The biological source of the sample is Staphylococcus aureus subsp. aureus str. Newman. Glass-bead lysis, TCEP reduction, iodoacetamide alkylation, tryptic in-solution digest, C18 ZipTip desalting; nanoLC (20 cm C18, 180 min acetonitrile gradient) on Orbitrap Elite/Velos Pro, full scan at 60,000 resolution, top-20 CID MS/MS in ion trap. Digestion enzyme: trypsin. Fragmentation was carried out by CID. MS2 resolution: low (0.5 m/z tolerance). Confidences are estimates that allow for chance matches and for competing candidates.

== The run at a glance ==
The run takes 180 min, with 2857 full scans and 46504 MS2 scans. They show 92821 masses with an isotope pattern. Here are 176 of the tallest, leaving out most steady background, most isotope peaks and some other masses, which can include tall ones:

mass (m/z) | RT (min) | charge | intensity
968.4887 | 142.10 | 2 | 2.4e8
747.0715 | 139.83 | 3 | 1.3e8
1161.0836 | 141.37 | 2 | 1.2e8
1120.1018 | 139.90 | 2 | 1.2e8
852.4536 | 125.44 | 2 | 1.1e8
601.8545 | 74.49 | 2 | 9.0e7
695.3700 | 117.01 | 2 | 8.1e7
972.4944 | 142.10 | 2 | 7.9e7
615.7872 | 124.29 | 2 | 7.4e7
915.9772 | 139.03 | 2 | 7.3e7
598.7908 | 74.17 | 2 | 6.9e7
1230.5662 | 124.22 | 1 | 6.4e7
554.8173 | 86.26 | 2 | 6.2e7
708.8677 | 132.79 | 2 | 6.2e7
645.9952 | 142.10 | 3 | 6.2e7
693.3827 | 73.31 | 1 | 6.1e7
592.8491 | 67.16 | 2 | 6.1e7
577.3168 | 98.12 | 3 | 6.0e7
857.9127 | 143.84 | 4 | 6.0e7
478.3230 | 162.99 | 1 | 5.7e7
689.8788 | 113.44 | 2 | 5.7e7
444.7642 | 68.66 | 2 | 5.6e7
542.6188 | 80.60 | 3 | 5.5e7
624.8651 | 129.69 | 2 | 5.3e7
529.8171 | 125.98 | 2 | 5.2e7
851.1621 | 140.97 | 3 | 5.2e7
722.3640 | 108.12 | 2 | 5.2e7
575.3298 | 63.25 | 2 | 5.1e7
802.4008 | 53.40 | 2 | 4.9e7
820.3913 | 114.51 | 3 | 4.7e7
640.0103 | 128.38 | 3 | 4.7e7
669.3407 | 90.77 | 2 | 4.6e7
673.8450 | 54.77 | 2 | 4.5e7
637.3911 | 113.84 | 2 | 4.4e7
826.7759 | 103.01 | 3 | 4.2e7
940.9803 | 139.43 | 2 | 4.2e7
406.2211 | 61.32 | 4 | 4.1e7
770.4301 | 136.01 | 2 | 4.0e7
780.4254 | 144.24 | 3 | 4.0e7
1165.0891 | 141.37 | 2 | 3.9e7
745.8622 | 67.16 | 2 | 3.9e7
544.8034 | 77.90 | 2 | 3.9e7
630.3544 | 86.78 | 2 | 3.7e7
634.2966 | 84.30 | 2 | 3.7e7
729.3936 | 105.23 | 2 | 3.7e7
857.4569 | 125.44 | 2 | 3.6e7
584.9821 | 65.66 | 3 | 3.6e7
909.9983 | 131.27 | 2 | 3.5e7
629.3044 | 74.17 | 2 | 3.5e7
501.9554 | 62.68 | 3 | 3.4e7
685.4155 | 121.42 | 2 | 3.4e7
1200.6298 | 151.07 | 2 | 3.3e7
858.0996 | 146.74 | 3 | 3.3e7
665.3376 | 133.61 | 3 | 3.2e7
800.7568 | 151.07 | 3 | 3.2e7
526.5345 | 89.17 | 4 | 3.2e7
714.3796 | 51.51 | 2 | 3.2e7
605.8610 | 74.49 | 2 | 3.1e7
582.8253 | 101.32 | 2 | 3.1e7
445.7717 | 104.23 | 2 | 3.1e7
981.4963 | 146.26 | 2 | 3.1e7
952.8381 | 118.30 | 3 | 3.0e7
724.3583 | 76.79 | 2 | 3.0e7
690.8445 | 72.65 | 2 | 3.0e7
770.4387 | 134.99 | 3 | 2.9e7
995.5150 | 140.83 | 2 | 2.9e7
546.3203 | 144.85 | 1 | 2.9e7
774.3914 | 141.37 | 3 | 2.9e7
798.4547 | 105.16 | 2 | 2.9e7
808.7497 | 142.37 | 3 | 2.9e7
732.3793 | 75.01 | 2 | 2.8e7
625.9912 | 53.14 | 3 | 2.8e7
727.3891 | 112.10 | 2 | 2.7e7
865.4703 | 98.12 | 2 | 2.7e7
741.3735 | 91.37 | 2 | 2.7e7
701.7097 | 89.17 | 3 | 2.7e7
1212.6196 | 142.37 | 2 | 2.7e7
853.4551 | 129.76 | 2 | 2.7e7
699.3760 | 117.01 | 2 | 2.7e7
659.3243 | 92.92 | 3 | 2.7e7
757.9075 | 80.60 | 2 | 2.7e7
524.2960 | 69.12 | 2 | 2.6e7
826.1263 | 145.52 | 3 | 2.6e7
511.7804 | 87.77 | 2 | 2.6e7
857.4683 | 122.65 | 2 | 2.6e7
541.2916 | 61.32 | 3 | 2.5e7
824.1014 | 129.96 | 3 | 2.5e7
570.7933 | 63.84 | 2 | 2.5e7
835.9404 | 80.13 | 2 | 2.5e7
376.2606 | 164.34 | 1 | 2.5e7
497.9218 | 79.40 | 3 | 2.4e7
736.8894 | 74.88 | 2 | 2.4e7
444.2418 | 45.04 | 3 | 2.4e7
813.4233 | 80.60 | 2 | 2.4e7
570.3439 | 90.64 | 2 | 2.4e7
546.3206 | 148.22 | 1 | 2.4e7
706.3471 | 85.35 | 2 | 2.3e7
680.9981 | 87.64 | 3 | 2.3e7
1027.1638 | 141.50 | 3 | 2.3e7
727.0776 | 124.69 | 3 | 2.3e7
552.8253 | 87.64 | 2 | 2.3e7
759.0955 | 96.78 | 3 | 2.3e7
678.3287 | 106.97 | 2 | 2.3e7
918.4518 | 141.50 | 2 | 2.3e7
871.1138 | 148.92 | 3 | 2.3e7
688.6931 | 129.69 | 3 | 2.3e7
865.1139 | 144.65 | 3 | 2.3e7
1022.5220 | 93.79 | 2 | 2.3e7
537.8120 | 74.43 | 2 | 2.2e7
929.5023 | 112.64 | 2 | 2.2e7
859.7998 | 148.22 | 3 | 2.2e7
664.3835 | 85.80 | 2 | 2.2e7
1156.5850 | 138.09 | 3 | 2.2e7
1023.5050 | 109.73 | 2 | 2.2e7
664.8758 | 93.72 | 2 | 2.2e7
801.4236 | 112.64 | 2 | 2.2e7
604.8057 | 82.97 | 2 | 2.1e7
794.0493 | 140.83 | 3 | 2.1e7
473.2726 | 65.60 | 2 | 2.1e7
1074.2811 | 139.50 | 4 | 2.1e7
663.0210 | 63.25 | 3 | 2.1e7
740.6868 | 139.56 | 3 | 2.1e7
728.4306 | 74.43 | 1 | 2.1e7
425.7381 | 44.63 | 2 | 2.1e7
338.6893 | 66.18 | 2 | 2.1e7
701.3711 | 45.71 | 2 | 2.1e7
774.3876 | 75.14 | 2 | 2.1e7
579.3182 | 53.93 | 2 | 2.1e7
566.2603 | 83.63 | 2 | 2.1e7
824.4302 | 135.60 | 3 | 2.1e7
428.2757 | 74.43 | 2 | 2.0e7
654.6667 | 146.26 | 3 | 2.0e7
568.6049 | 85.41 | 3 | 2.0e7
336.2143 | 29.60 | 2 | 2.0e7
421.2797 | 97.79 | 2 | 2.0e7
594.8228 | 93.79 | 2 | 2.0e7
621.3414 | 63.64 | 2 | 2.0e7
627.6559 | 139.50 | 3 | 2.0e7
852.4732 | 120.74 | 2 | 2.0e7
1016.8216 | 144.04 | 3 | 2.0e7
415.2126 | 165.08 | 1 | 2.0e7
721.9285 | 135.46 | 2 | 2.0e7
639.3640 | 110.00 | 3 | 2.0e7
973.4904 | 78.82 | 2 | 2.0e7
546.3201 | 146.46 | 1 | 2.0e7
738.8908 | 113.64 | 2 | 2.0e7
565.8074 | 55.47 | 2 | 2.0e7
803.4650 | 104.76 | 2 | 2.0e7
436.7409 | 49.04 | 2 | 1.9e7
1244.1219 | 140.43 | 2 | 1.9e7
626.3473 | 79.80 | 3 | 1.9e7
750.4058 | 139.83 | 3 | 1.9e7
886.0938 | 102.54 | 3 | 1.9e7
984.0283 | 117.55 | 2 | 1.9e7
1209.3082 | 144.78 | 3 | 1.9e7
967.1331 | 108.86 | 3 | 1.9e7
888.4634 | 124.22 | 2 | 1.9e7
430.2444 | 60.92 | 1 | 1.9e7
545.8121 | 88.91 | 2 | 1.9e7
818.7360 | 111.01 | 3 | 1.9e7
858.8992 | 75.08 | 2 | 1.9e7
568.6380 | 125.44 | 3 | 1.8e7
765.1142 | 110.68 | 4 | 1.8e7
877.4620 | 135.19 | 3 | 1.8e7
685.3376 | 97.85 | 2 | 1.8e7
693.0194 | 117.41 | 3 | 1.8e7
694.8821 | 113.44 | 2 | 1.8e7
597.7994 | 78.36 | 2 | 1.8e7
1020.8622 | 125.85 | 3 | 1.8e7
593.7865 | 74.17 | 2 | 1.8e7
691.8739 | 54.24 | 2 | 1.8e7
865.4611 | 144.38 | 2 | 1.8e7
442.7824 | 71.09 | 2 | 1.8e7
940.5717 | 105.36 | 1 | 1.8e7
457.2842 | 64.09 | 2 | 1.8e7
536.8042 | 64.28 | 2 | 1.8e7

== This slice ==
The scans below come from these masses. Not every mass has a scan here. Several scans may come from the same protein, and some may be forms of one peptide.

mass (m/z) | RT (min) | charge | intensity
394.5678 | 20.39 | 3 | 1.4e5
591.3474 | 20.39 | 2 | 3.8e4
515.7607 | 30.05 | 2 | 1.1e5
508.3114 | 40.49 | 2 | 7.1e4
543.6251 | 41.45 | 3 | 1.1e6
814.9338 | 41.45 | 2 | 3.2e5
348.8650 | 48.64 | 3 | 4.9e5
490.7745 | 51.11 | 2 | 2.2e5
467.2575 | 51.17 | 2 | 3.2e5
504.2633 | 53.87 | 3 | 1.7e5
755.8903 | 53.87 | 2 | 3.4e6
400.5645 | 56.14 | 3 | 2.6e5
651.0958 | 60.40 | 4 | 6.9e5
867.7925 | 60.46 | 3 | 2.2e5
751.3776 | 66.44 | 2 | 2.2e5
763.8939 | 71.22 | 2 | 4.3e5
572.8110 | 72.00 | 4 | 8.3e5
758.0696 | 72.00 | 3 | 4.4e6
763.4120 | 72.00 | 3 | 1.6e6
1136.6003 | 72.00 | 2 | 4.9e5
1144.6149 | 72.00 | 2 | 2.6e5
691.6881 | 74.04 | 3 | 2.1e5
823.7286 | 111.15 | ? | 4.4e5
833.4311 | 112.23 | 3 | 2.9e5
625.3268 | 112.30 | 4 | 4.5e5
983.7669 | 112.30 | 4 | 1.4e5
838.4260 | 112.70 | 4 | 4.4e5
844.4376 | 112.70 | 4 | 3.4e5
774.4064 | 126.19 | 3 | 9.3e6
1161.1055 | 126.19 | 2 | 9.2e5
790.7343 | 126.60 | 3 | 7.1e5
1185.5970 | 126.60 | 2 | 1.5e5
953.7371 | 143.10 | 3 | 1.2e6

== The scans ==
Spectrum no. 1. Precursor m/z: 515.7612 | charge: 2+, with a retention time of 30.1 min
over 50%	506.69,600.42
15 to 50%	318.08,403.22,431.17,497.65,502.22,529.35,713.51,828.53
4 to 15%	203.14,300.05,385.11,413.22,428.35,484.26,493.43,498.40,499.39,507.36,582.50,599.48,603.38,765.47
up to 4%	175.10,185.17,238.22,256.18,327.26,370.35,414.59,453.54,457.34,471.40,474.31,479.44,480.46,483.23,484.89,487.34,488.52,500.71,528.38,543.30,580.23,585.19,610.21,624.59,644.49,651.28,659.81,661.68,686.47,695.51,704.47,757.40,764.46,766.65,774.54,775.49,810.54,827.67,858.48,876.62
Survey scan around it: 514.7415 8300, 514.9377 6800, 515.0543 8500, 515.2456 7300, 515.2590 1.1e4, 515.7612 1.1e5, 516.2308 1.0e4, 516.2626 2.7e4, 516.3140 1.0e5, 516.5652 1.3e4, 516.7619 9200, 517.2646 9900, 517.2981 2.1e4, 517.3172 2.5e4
Ion assignments: 175.10 = a2, 203.14 = b2, 300.05 = b3-H2O, 318.08 = b3, 327.26 = y3, 403.22 = a4, 413.22 = b4-H2O, 428.35 = y4, 431.17 = b4, 484.26 = b5-H2O, 502.22 = b5, 506.69 = parent-H2O^2, 529.35 = y5, 582.50 = y6-H2O, 600.42 = y6, 603.38 = b6, 713.51 = y7, 828.53 = y8, 858.48 = b9-H2O
Hits:
1. DSDIATTATK[Label:13C(6)15N(2)] 99%

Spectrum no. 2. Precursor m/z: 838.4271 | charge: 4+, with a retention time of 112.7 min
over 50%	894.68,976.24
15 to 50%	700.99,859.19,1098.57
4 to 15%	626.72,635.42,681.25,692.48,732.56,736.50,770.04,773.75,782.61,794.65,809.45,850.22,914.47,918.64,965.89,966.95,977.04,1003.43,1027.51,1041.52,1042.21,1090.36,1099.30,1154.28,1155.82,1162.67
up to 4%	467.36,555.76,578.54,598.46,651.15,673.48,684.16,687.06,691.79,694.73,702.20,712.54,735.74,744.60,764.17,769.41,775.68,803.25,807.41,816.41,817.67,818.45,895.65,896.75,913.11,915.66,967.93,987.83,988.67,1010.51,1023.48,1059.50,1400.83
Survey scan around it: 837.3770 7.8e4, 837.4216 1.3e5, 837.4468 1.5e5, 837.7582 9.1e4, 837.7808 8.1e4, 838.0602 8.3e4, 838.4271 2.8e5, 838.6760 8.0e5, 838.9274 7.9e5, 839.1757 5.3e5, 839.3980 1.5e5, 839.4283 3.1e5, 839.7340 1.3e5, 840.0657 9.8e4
Ion assignments: 598.46 = b5, 635.42 = b11^2, 700.99 = b12^2, 712.54 = b6, 794.65 = y14^2, 859.19 = y15^2, 894.68 = y16^2, 914.47 = b8, 915.66 = b8 isotope, 976.24 = y17^2, 1003.43 = b17^2, 1010.51 = b9-NH3, 1027.51 = b9, 1041.52 = y18^2, 1098.57 = y19^2, 1162.67 = y20^2, 1400.83 = b12
Hits:
1. KLNEINSDIQNMYAENQGLLETDKTIIDK 45%
2. KINEINSDIQNMYAENQGLLETDKTIIDK 45%
Leucine and isoleucine cannot be told apart here.

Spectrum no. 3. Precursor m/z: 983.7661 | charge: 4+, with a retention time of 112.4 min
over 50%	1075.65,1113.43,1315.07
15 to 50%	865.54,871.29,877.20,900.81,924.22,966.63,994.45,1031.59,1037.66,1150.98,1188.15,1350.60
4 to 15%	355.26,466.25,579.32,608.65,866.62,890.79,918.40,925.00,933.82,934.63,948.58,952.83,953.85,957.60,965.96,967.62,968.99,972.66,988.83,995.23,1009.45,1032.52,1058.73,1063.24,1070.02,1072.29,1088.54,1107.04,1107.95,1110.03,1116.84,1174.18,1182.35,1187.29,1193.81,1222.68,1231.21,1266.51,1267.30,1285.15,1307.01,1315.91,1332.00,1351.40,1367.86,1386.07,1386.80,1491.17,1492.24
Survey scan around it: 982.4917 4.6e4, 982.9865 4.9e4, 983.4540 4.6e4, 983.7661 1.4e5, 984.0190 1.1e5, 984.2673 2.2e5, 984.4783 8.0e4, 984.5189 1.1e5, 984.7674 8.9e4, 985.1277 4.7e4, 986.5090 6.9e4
Ion assignments: 355.26 = b3, 466.25 = b4-NH3, 579.32 = b5-NH3, 865.54 = y7, 866.62 = y7 isotope, 877.20 = y24^3, 900.81 = y25^3, 934.63 = b8-H2O, 965.96 = b19^2, 994.45 = y28^3, 1031.59 = b9-H2O, 1032.52 = b9-H2O isotope, 1075.65 = y30^3, 1150.98 = y32^3, 1187.29 = y21^2, 1222.68 = y22^2, 1231.21 = y34^3, 1315.07 = y24^2, 1386.07 = y26^2, 1491.17 = y28^2
Hits:
1. QLLQIINEPLAAPSANLSGRPSPTTFNHVYQDLNGR 90%

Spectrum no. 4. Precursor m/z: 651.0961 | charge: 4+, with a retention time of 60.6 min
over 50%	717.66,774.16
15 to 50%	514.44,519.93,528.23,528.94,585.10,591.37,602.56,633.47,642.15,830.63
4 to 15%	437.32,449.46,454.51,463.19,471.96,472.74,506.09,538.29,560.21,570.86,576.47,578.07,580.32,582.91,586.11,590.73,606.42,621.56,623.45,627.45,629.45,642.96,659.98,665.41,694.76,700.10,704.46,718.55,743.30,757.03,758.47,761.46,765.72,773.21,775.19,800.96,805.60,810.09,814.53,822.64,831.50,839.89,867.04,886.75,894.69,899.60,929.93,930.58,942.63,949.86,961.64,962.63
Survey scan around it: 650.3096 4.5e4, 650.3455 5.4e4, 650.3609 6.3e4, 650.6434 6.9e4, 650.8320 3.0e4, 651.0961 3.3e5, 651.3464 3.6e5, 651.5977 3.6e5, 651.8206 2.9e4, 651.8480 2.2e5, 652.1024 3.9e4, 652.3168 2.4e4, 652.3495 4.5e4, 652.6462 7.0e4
Ion assignments: 471.96 = b8^2, 580.32 = b5, 585.10 = b10^2, 591.37 = y6, 602.56 = y12^2, 700.10 = b12^2, 704.46 = y7, 717.66 = y14^2, 743.30 = b6, 758.47 = y21^3, 774.16 = y15^2, 805.60 = y8, 814.53 = b7, 830.63 = y16^2, 894.69 = y17^2, 942.63 = b8, 961.64 = y10, 962.63 = y10 isotope
Hits:
1. SNKHIYAQIIDDNKGVTLAQASSK 99%

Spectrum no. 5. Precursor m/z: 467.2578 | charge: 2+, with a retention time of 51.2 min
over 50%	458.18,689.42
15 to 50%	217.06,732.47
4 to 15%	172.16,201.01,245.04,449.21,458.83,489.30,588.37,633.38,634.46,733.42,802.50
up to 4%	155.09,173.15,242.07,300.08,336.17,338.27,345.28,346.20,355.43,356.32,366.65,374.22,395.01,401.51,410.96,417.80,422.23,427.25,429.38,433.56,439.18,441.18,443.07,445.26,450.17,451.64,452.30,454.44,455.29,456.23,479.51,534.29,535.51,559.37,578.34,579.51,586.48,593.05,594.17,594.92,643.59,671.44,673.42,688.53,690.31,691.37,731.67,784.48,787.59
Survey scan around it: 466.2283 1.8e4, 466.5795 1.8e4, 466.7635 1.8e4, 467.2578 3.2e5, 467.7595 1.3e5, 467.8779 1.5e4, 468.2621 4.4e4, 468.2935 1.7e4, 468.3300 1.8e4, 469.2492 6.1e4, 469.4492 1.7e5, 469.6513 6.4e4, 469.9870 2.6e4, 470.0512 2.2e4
Ion assignments: 217.06 = a2, 245.04 = b2 or y4^2, 346.20 = b3, 427.25 = b4-H2O, 458.18 = parent-H2O^2, 489.30 = y4, 588.37 = y5, 689.42 = y6, 690.31 = y6 isotope, 802.50 = y7
Hits:
1. MLTVDQVK 99%

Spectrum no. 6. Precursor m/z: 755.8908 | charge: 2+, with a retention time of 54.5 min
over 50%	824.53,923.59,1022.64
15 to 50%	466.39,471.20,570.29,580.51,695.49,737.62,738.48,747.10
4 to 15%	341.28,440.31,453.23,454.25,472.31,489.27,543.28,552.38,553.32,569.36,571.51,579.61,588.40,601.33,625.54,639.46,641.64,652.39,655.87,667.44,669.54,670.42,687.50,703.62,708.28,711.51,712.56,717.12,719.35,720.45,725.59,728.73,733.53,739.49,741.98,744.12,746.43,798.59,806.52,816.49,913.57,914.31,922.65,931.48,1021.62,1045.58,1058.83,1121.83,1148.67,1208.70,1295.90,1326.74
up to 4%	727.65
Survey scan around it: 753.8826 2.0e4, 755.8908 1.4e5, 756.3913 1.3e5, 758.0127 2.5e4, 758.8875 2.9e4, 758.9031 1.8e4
Ion assignments: 466.39 = y4, 471.20 = b5-H2O, 489.27 = b5, 552.38 = y10-H2O^2, 570.29 = b6-H2O, 580.51 = y5, 588.40 = b6, 639.46 = y12-H2O^2, 669.54 = b7-H2O, 670.42 = b7-NH3, 687.50 = b7, 695.49 = y6, 747.10 = parent-H2O^2, 798.59 = b8-H2O, 806.52 = y7-H2O, 816.49 = b8, 824.53 = y7, 913.57 = b9-H2O, 923.59 = y8, 931.48 = b9, 1022.64 = y9, 1045.58 = b10, 1121.83 = y10, 1208.70 = y11, 1295.90 = y12, 1326.74 = b13
Hits:
1. TNSSVVVEDNPAIR[Label:13C(6)15N(4)] 99%

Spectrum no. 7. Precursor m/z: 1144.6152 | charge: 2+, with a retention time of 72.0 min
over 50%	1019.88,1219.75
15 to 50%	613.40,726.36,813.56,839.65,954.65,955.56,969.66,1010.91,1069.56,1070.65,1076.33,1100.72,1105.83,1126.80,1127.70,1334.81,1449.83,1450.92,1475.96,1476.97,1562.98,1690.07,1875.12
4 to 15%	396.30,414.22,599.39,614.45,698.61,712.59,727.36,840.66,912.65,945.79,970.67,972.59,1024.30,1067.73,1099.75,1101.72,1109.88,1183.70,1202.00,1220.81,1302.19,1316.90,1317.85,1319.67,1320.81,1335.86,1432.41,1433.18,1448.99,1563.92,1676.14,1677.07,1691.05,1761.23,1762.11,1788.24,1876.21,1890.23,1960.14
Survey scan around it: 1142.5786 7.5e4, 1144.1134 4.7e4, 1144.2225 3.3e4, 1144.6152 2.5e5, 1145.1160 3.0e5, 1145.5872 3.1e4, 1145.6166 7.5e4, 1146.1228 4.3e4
Ion assignments: 396.30 = b3-H2O, 414.22 = b3, 599.39 = y6, 613.40 = b5, 614.45 = b5 isotope, 712.59 = y7, 726.36 = b6, 727.36 = b6 isotope, 813.56 = y8, 839.65 = b7, 840.66 = b7 isotope, 912.65 = y9, 954.65 = b8, 969.66 = y10, 970.67 = y10 isotope, 1019.88 = y19^2, 1024.30 = b19^2, 1069.56 = b9, 1070.65 = b9 isotope, 1076.33 = y20^2, 1105.83 = y11, 1183.70 = b10, 1219.75 = y12, 1220.81 = y12 isotope, 1316.90 = y13-H2O, 1317.85 = y13-NH3, 1319.67 = b11, 1334.81 = y13, 1335.86 = y13 isotope, 1449.83 = y14, 1450.92 = y14 isotope, 1475.96 = b13, 1476.97 = b13 isotope, 1562.98 = y15, 1563.92 = y15 isotope, 1676.14 = y16, 1677.07 = y16 isotope, 1690.07 = b15, 1691.05 = b15 isotope, 1875.12 = y18, 1876.21 = y18 isotope, 1960.14 = b18
Hits:
1. HIYAQIIDDNK[Label:13C(6)15N(2)]GVTLAQASSK[Label:13C(6)15N(2)] 99%

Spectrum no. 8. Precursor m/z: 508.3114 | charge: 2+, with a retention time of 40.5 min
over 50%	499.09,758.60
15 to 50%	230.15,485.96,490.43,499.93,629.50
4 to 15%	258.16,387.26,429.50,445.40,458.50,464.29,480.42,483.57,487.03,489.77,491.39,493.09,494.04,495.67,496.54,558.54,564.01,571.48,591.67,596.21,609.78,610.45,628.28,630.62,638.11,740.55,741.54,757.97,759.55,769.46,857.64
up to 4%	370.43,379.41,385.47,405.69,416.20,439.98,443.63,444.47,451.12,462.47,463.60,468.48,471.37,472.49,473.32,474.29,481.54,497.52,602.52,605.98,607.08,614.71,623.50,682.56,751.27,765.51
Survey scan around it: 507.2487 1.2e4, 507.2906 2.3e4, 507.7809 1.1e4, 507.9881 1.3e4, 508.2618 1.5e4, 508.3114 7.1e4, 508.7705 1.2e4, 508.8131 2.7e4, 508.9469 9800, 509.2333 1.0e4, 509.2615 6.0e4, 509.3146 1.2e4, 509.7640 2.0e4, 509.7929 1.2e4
Ion assignments: 230.15 = a2, 258.16 = b2, 387.26 = b3, 445.40 = y4, 458.50 = b4, 499.09 = parent-H2O^2, 558.54 = y5, 571.48 = b5, 610.45 = b6-H2O, 629.50 = y6, 630.62 = y6 isotope, 740.55 = y7-H2O, 758.60 = y7, 759.55 = y7 isotope, 857.64 = y8
Hits:
1. [Carbamidomethyl]-TVEALGLKK 90%

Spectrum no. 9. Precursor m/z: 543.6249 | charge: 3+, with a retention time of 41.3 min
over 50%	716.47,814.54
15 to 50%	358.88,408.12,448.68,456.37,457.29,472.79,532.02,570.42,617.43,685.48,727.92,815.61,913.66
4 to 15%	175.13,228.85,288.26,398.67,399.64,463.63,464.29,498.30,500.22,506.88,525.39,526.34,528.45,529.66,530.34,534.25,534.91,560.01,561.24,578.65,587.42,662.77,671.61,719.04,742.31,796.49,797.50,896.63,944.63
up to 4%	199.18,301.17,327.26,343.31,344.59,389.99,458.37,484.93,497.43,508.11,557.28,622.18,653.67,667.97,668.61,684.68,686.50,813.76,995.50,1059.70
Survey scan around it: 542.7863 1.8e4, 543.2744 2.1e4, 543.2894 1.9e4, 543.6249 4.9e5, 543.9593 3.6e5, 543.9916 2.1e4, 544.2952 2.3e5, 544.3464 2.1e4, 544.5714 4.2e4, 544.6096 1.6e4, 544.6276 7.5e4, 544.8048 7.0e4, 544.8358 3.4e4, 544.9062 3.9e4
Ion assignments: 175.13 = y1, 228.85 = y4^2, 288.26 = y2, 327.26 = b3-NH3, 343.31 = y6^2, 358.88 = b7^2, 408.12 = y7^2 or b8^2, 456.37 = y4, 472.79 = b9^2, 506.88 = y9^2, 530.34 = b10^2, 570.42 = y5, 578.65 = b11-H2O^2, 587.42 = b11^2, 617.43 = b6, 671.61 = b13^2, 685.48 = y6, 686.50 = y6 isotope, 716.47 = b7, 719.04 = b14-H2O^2, 727.92 = b14^2, 796.49 = y7-H2O, 797.50 = b8-H2O or y7-NH3, 814.54 = y7, 913.66 = y8, 944.63 = b9, 1059.70 = b10
Hits:
1. KTNSSVVVEDNPAIR 99%

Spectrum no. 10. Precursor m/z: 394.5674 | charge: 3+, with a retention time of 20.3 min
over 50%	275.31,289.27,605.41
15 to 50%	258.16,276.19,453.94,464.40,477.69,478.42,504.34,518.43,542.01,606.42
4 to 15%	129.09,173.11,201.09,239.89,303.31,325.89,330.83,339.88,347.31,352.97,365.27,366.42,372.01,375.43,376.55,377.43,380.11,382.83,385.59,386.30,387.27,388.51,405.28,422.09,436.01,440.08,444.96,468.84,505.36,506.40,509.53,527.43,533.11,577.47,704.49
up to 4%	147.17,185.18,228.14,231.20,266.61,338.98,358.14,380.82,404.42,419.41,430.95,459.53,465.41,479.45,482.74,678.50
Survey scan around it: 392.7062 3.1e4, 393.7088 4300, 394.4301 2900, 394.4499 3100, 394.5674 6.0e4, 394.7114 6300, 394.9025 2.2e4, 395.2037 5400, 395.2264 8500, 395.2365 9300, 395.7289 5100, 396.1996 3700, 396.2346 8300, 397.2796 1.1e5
Ion assignments: 147.17 = y1, 276.19 = y2, 289.27 = b5^2, 303.31 = y5^2, 330.83 = b6-H2O^2, 339.88 = b6^2, 347.31 = b3-H2O, 365.27 = b3, 387.27 = y3-H2O, 405.28 = y3, 444.96 = b8-H2O^2, 453.94 = b8^2, 468.84 = y8-H2O^2, 477.69 = y8^2, 478.42 = b4, 479.45 = b4 isotope, 504.34 = y4, 505.36 = y4 isotope, 518.43 = b9^2, 542.01 = y9^2, 577.47 = b5, 605.41 = y5, 606.42 = y5 isotope, 678.50 = b6, 704.49 = y6
Hits:
1. VKHLVTVEEK 99%

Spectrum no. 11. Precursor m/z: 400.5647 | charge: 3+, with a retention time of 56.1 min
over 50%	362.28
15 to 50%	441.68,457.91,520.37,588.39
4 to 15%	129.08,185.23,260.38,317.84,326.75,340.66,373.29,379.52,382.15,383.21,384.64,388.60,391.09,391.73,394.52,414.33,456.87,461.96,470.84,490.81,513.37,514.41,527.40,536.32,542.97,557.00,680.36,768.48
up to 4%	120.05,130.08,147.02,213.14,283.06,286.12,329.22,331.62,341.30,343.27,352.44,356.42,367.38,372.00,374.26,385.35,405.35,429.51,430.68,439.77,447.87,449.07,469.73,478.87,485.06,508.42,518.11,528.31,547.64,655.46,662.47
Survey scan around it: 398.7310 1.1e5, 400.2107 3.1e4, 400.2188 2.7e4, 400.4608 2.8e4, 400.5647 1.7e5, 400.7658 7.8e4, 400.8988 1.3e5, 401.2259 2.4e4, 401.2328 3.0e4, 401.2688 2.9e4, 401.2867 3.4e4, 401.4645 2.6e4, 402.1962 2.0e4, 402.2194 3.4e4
Ion assignments: 120.05 = Imm-F, 147.02 = y1, 260.38 = y2, 286.12 = b3, 329.22 = y5^2, 340.66 = b6^2, 362.28 = y9^3, 373.29 = y3, 374.26 = y3 isotope, 414.33 = b4 or b7^2, 457.91 = y7^2, 470.84 = b8^2, 514.41 = y8^2, 520.37 = y4, 527.40 = b9^2, 542.97 = y9^2, 680.36 = b6
Hits:
1. DGIKEHFILK 99%

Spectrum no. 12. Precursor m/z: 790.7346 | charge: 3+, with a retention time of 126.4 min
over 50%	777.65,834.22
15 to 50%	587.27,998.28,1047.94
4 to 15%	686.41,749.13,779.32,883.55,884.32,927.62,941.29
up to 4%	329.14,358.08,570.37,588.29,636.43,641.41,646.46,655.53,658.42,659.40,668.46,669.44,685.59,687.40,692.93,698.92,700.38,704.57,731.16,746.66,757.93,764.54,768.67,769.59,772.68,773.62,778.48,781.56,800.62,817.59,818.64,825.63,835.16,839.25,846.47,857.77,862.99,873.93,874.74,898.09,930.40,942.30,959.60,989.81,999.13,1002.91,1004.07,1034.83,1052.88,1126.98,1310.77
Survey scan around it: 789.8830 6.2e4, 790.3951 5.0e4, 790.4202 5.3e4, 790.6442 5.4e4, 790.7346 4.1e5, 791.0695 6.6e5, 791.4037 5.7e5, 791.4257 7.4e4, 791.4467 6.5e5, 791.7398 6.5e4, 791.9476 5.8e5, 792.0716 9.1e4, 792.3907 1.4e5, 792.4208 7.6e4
Ion assignments: 587.27 = b5-H2O, 686.41 = b6-H2O, 687.40 = b6-H2O isotope, 698.92 = y18^3, 749.13 = y12^2, 777.65 = y13^2, 817.59 = b7, 834.22 = y14^2, 883.55 = y15^2, 941.29 = y16^2, 998.28 = y17^2, 1047.94 = y18^2
Hits:
1. EFVNDVLGPQDDITKFEYLK 99%

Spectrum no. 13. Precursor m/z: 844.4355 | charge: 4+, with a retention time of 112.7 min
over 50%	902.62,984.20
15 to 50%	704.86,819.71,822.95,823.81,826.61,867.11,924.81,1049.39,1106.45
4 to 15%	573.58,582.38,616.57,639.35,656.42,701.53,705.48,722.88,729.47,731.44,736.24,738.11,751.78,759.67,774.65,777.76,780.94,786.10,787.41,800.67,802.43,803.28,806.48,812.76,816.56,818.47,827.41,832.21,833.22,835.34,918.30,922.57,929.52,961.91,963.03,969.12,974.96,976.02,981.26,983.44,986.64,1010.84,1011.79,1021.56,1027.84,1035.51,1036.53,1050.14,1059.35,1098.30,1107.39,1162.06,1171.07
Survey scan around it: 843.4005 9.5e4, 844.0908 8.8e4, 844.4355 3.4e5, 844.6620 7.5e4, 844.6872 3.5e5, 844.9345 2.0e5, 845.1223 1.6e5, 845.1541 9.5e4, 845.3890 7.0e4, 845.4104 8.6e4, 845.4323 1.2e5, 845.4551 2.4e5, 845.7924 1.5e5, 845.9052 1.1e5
Ion assignments: 582.38 = b10^2, 639.35 = b11^2, 704.86 = b12^2, 780.94 = y20^3, 802.43 = y14^2, 867.11 = y15^2, 902.62 = y16^2, 922.57 = b8, 984.20 = y17^2, 1035.51 = b9, 1036.53 = b9 isotope, 1049.39 = y18^2, 1106.45 = y19^2, 1171.07 = y20^2
Hits:
1. K[Label:13C(6)15N(2)]LNEINSDIQNMYAENQGLLETDK[Label:13C(6)15N(2)]TIIDK[Label:13C(6)15N(2)] 70%
2. K[Label:13C(6)15N(2)]INEINSDIQNMYAENQGLLETDK[Label:13C(6)15N(2)]TIIDK[Label:13C(6)15N(2)] 20%
Leucine and isoleucine cannot be told apart here.

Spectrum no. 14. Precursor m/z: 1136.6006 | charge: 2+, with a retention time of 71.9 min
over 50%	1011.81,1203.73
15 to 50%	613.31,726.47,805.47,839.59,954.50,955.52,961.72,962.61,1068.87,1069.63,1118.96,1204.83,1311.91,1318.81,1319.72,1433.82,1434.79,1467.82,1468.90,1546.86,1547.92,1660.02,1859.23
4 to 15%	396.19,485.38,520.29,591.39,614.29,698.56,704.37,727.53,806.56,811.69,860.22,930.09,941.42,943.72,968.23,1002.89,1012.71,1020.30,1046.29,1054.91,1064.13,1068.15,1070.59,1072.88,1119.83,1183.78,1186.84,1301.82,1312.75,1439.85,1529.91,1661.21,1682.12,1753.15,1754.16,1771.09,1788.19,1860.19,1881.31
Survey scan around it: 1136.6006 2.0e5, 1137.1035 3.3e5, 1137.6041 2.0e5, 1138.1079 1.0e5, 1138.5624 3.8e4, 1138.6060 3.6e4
Relative to scan 7, the neutral mass is about 16.03 Da lighter. Shared peaks include scan 7's b5, b6, b7, b8, b9 and b10. Moved by the same mass: scan 7's y12 to 1203.73, y13 to 1318.81, y14 to 1433.82, y15 to 1546.86, y16 to 1660.02.
Ion assignments: 485.38 = b4, 520.29 = y5, 591.39 = y6, 613.31 = b5, 614.29 = b5 isotope, 698.56 = a6, 704.37 = y7, 726.47 = b6, 727.53 = b6 isotope, 805.47 = y8, 806.56 = y8 isotope, 839.59 = b7, 930.09 = y18^2, 954.50 = b8, 955.52 = b8 isotope, 961.72 = y10, 962.61 = y10 isotope, 1011.81 = y19^2, 1020.30 = b19^2, 1068.15 = y20^2, 1069.63 = b9, 1070.59 = b9 isotope, 1183.78 = b10, 1203.73 = y12, 1204.83 = y12 isotope, 1301.82 = y13-NH3, 1311.91 = b11, 1312.75 = b11 isotope, 1318.81 = y13, 1319.72 = y13 isotope, 1433.82 = y14, 1434.79 = y14 isotope, 1439.85 = a13, 1467.82 = b13, 1468.90 = b13 isotope, 1529.91 = y15-NH3, 1546.86 = y15, 1547.92 = y15 isotope, 1660.02 = y16, 1661.21 = y16 isotope, 1682.12 = b15, 1753.15 = b16, 1754.16 = b16 isotope, 1771.09 = y17-NH3, 1788.19 = y17, 1881.31 = b17
Hits:
1. HIYAQIIDDNKGVTLAQASSK 99%

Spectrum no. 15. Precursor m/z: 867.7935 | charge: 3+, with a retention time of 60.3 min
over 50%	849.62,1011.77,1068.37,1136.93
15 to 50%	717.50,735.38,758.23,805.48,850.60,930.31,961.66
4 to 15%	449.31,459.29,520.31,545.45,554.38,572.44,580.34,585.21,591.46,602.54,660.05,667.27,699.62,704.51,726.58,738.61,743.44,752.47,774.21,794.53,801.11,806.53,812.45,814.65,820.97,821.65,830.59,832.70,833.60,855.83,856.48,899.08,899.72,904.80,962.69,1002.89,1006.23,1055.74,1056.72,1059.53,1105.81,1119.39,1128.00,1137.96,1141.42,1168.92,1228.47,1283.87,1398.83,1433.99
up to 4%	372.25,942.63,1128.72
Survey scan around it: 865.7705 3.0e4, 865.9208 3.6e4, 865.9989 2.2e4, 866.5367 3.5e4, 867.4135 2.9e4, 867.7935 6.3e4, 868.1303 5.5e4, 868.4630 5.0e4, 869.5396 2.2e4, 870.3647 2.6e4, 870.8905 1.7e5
Same neutral mass as scan 4, at another charge and at about the same time. Recurring here: scan 4's y7, y8, y10, y12^2, y14^2, y15^2, y16^2 and y21^3.
Ion assignments: 372.25 = b6^2, 449.31 = b4-H2O, 520.31 = y5, 545.45 = y11^2, 554.38 = y16^3, 580.34 = b5, 591.46 = y6, 602.54 = y12^2, 660.05 = y13^2, 704.51 = y7, 717.50 = y14^2, 743.44 = b6, 758.23 = y21^3, 774.21 = y15^2, 801.11 = y22^3, 805.48 = y8, 806.53 = y8 isotope, 814.65 = b7, 820.97 = b14^2, 830.59 = y16^2, 849.62 = b15^2, 899.08 = b16^2, 904.80 = y9, 930.31 = y18^2, 942.63 = b8, 961.66 = y10, 962.69 = y10 isotope, 1006.23 = b18^2, 1011.77 = y19^2, 1055.74 = b9, 1056.72 = b9 isotope, 1068.37 = y20^2, 1105.81 = b20^2, 1128.00 = y21-H2O^2 or y21-NH3^2, 1136.93 = y21^2, 1141.42 = b21^2, 1168.92 = b10, 1228.47 = b23^2, 1283.87 = b11, 1398.83 = b12, 1433.99 = y14
Hits:
1. SNKHIYAQIIDDNKGVTLAQASSK 99%

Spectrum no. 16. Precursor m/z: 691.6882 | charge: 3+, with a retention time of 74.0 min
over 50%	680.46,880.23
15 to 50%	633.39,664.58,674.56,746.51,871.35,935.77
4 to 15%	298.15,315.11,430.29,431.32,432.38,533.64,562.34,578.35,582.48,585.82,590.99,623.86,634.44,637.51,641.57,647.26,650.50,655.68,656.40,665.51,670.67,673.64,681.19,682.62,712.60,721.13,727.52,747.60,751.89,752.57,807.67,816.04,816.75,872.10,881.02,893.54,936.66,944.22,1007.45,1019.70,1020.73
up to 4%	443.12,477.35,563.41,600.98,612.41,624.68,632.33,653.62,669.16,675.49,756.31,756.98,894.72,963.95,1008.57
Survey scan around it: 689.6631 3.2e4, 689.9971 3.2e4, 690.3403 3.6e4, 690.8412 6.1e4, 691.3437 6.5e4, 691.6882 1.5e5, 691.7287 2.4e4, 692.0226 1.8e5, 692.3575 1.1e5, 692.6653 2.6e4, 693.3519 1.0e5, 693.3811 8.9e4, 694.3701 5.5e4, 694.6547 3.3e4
Ion assignments: 298.15 = b2-NH3, 315.11 = b2, 562.34 = y5, 563.41 = y5 isotope, 590.99 = b9^2, 633.39 = y6, 634.44 = y6 isotope, 664.58 = b10^2, 721.13 = b11^2, 727.52 = b5, 746.51 = y7, 747.60 = y7 isotope, 816.04 = y14^2, 871.35 = b14^2 or y15-H2O^2, 880.23 = y15^2, 893.54 = y8, 894.72 = y8 isotope, 944.22 = y16^2, 1007.45 = y9, 1008.57 = y9 isotope
Hits:
1. WQQQRPEINFIATENAK 99%

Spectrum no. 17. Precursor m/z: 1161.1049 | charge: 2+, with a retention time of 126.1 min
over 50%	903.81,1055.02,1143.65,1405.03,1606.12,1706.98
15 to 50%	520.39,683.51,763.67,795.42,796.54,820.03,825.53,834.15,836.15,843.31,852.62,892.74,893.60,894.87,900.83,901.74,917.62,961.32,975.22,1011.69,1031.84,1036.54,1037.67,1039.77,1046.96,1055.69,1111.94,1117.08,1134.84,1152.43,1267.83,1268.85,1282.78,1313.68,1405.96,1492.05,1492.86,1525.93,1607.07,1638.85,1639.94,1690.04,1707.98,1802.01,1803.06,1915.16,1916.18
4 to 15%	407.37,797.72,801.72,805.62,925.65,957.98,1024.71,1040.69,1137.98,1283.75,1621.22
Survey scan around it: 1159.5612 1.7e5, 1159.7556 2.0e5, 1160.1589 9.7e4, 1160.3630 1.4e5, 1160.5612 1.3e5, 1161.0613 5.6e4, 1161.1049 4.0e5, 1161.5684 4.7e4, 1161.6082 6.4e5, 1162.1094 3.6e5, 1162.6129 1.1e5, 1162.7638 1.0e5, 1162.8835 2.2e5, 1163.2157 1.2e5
Ion assignments: 407.37 = y3, 520.39 = y4, 683.51 = y5, 763.67 = b14^2, 796.54 = y6, 797.72 = y6 isotope, 820.03 = b15^2, 894.87 = y15-H2O^2, 901.74 = b16^2, 903.81 = y15^2, 917.62 = b9, 925.65 = y7, 961.32 = y16^2, 1011.69 = y17^2, 1031.84 = b18^2, 1036.54 = b10-H2O, 1037.67 = b10-NH3, 1039.77 = y8, 1040.69 = y8 isotope, 1111.94 = y19^2, 1134.84 = y9-H2O, 1152.43 = parent-H2O^2, 1267.83 = y10, 1268.85 = y10 isotope, 1282.78 = b12, 1283.75 = b12 isotope, 1405.03 = y11, 1405.96 = y11 isotope, 1492.05 = y12, 1492.86 = y12 isotope, 1525.93 = b14, 1606.12 = y13, 1607.07 = y13 isotope, 1638.85 = b15, 1639.94 = b15 isotope, 1690.04 = y14-NH3, 1706.98 = y14, 1707.98 = y14 isotope, 1802.01 = b16, 1915.16 = b17, 1916.18 = b17 isotope
Hits:
1. VLSTDVTNSHDINELYLFLK 99%

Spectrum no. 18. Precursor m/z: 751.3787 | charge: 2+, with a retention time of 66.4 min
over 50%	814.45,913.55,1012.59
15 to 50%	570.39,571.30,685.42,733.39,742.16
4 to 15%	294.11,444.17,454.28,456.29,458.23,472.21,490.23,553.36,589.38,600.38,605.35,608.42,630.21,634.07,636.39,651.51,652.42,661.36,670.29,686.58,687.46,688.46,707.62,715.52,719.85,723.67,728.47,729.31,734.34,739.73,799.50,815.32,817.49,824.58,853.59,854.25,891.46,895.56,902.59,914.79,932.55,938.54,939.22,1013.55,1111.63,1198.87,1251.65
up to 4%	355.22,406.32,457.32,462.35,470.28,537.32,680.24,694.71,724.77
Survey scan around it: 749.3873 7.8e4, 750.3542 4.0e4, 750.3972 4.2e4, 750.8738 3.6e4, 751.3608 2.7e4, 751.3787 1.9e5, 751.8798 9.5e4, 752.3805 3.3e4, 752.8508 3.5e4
Compared with scan 9, this peptide measures about 127.11 Da lighter. The peaks in common include scan 9's y4, y5, y6, y7 and y8. Shifted by that mass: that scan's b6 to 490.23 (b5 here), b7 to 589.38 (b6 here), b9 to 817.49 (b8 here), b10 to 932.55 (b9 here).
Ion assignments: 456.29 = y4, 462.35 = a5, 472.21 = b5-H2O, 490.23 = b5, 553.36 = y5-NH3, 570.39 = y5, 589.38 = b6, 685.42 = y6, 686.58 = y6 isotope, 799.50 = b8-H2O, 814.45 = y7, 815.32 = y7 isotope, 817.49 = b8, 895.56 = y8-H2O, 913.55 = y8, 932.55 = b9, 1012.59 = y9, 1013.55 = y9 isotope, 1111.63 = y10, 1198.87 = y11
Hits:
1. TN[Deamidated]SSVVVEDNPAIR 95%

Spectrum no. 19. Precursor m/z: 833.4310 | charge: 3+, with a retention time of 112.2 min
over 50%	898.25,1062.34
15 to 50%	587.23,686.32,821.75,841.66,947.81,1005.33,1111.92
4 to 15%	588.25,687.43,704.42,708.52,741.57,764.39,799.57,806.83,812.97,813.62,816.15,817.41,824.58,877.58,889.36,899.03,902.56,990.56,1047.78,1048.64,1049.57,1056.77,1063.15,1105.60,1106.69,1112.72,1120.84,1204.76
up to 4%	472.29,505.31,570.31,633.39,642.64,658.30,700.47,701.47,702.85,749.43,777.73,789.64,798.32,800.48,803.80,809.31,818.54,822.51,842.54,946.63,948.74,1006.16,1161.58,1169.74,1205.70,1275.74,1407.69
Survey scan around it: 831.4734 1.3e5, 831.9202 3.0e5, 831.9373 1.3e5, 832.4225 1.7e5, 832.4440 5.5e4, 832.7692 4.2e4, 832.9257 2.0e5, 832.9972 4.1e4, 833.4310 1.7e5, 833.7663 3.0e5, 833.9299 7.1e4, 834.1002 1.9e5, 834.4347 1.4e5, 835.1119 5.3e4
Against scan 12, the neutral mass is about 128.09 Da heavier. Shared peaks include that scan's b7. Moved by the same mass, divided by the ion's charge: scan 12's y12^2 to 812.97 (y13^2 here), y13^2 to 841.66 (y14^2 here), y14^2 to 898.25 (y15^2 here), y15^2 to 947.81 (y16^2 here), y16^2 to 1005.33 (y17^2 here).
Ion assignments: 472.29 = b4-H2O, 587.23 = b5-H2O, 686.32 = b6-H2O, 687.43 = b6-H2O isotope, 700.47 = y11^2, 704.42 = b6, 741.57 = y19^3, 764.39 = y12^2, 812.97 = y13^2, 817.41 = b7, 818.54 = b7 isotope, 841.66 = y14^2, 898.25 = y15^2, 947.81 = y16^2, 1005.33 = y17^2, 1062.34 = y18^2, 1111.92 = y19^2, 1169.74 = y9
Hits:
1. EFVNDVLGPQDDITKFEYLKK 99%

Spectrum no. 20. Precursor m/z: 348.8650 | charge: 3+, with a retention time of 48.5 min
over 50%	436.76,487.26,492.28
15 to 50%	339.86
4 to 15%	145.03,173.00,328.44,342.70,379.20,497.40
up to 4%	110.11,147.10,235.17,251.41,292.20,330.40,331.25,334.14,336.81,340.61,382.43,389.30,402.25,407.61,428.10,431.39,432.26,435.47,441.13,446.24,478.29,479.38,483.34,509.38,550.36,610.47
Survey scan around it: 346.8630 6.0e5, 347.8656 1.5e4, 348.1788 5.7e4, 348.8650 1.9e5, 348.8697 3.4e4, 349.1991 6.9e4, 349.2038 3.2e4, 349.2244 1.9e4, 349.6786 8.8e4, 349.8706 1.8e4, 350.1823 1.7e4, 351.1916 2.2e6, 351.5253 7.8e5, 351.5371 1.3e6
Ion assignments: 328.44 = y6-H2O^2, 379.20 = b8^2
Hits:
1. ENGAKTVGIR 30%
2. other 70%

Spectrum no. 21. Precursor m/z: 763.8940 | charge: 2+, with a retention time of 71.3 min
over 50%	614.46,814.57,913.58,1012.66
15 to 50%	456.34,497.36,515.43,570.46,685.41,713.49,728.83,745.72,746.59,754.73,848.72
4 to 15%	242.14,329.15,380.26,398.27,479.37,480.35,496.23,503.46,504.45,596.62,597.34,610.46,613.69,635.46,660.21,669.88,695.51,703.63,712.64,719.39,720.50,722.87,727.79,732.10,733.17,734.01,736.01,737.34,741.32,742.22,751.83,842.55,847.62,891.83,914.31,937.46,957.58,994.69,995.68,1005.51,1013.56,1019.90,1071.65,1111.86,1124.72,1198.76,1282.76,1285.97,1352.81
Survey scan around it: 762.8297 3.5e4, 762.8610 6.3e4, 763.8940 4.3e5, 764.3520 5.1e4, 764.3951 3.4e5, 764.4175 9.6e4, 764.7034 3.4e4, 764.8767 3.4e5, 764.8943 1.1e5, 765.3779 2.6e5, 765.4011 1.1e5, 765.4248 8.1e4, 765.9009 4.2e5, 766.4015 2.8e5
Relative to scan 18, this peptide measures about 25.03 Da heavier. Shared peaks include that scan's y4, y5, y6, y7, y8, y9, y10 and y11. Shifted by that mass: scan 18's b5 to 515.43, b6 to 614.46, b8 to 842.55, b9 to 957.58.
Ion assignments: 242.14 = b2, 329.15 = b3, 398.27 = b4-H2O, 456.34 = y4, 497.36 = b5-H2O, 515.43 = b5, 570.46 = y5, 597.34 = b6-NH3, 614.46 = b6, 685.41 = y6, 695.51 = b7-H2O, 713.49 = b7, 814.57 = y7, 842.55 = b8, 913.58 = y8, 957.58 = b9, 994.69 = y9-H2O, 995.68 = y9-NH3, 1012.66 = y9, 1013.56 = y9 isotope, 1071.65 = b10, 1111.86 = y10, 1198.76 = y11, 1352.81 = b13
Hits:
1. [Delta:H(2)C(2)]-TNSSVVVEDNPAIR 85%
2. other 15%

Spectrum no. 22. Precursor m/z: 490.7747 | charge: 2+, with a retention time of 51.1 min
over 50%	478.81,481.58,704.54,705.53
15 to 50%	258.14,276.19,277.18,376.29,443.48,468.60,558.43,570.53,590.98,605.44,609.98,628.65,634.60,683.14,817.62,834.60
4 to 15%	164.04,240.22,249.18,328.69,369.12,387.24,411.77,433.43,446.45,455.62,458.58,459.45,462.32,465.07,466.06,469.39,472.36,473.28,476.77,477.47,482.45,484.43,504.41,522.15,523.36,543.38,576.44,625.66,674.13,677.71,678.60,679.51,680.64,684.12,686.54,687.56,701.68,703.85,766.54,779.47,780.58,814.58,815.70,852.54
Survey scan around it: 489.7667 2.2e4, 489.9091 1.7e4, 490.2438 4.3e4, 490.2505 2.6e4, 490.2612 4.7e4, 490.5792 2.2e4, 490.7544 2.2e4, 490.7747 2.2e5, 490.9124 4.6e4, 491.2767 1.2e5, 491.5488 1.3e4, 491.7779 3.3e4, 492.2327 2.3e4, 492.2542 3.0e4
Compared with scan 10, this peptide measures about 201.15 Da lighter. Shared peaks include that scan's y2, y4, y5 and y6. Moved by the same mass: that scan's b4 to 277.18 (b2 here), b5 to 376.29 (b3 here), b6 to 477.47 (b4 here).
Ion assignments: 276.19 = y2, 277.18 = b2, 376.29 = b3, 459.45 = b4-H2O, 477.47 = b4, 481.58 = parent-H2O^2, 504.41 = y4, 558.43 = b5-H2O, 576.44 = b5, 605.44 = y5, 686.54 = y6-H2O, 704.54 = y6, 817.62 = y7, 834.60 = b7
Hits:
1. [Delta:H(2)C(2)]-HLVTVEEK 85%
2. other 15%

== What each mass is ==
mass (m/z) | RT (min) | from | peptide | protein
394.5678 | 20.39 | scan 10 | VKHLVTVEEK | rpmD
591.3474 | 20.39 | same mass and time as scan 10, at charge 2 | VKHLVTVEEK | rpmD
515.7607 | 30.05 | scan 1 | DSDIATTATK[Label:13C(6)15N(2)] | rplR
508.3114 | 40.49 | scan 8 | [Carbamidomethyl]-TVEALGLKK | rpmD
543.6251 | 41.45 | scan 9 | KTNSSVVVEDNPAIR | rpmD
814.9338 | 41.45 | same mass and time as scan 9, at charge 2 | KTNSSVVVEDNPAIR | rpmD
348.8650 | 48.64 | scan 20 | ENGAKTVGIR (only a guess) | Iron-sulfur cluster carrier protein (A0A0H3K9T9), if the peptide is right
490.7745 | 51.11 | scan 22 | [Delta:H(2)C(2)]-HLVTVEEK | rpmD
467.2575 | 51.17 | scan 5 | MLTVDQVK | Iron-sulfur cluster carrier protein (A0A0H3K9T9)
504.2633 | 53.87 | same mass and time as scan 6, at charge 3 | TNSSVVVEDNPAIR[Label:13C(6)15N(4)] | rpmD
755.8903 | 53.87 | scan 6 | TNSSVVVEDNPAIR[Label:13C(6)15N(4)] | rpmD
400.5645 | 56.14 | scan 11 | DGIKEHFILK | Uncharacterized protein (A0A0H3KIY0)
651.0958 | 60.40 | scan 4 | SNKHIYAQIIDDNKGVTLAQASSK | rplR
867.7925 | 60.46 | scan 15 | SNKHIYAQIIDDNKGVTLAQASSK | rplR
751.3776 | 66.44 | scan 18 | TN[Deamidated]SSVVVEDNPAIR | rpmD
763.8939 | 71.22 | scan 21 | [Delta:H(2)C(2)]-TNSSVVVEDNPAIR | rpmD
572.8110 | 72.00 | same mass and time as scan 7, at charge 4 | HIYAQIIDDNK[Label:13C(6)15N(2)]GVTLAQASSK[Label:13C(6)15N(2)] | rplR
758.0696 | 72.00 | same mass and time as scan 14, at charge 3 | HIYAQIIDDNKGVTLAQASSK | rplR
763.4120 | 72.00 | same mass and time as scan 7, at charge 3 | HIYAQIIDDNK[Label:13C(6)15N(2)]GVTLAQASSK[Label:13C(6)15N(2)] | rplR
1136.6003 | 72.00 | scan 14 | HIYAQIIDDNKGVTLAQASSK | rplR
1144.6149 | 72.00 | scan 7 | HIYAQIIDDNK[Label:13C(6)15N(2)]GVTLAQASSK[Label:13C(6)15N(2)] | rplR
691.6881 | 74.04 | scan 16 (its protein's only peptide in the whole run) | WQQQRPEINFIATENAK | sbnB (rests on one peptide)
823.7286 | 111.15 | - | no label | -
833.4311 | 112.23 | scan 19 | EFVNDVLGPQDDITKFEYLKK | ilvA
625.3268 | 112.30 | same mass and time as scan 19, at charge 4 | EFVNDVLGPQDDITKFEYLKK | ilvA
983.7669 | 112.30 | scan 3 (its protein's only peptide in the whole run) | QLLQIINEPLAAPSANLSGRPSPTTFNHVYQDLNGR | Threonylcarbamoyl-AMP synthase (A0A0H3K9Q8) (rests on one peptide)
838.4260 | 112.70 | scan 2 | KLNEINSDIQNMYAENQGLLETDKTIIDK (I or L uncertain) | Uncharacterized protein (A0A0H3KIY0)
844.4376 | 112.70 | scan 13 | K[Label:13C(6)15N(2)]LNEINSDIQNMYAENQGLLETDK[Label:13C(6)15N(2)]TIIDK[Label:13C(6)15N(2)] (I or L uncertain) | Uncharacterized protein (A0A0H3KIY0)
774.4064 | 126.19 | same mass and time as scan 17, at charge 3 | VLSTDVTNSHDINELYLFLK | Uncharacterized protein (A0A0H3KIY0)
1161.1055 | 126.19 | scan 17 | VLSTDVTNSHDINELYLFLK | Uncharacterized protein (A0A0H3KIY0)
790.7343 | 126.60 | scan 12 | EFVNDVLGPQDDITKFEYLK | ilvA
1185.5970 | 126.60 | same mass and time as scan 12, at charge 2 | EFVNDVLGPQDDITKFEYLK | ilvA
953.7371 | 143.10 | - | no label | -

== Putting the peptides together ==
- Scans 1, 4, 7, 14 and 15: 3 peptides of Large ribosomal subunit protein uL18 (rplR, A6QJ76). These scans cover residues 36-69 of its 119 residues.
- Scans 2, 11, 13 and 17: 3 peptides of Uncharacterized protein (NWMN_2444, A0A0H3KIY0). These scans cover residues 13-22 and 30-78 of its 85 residues.
- Scans 6, 8, 9, 10, 18, 21 and 22: 5 peptides of Large ribosomal subunit protein uL30 (rpmD, A6QJ74). These scans cover residues 22-44 and 50-59 of its 59 residues.
- Scans 12 and 19: 2 peptides of L-threonine dehydratase biosynthetic IlvA (ilvA, Q99SJ1). These scans cover residues 354-374 of its 422 residues.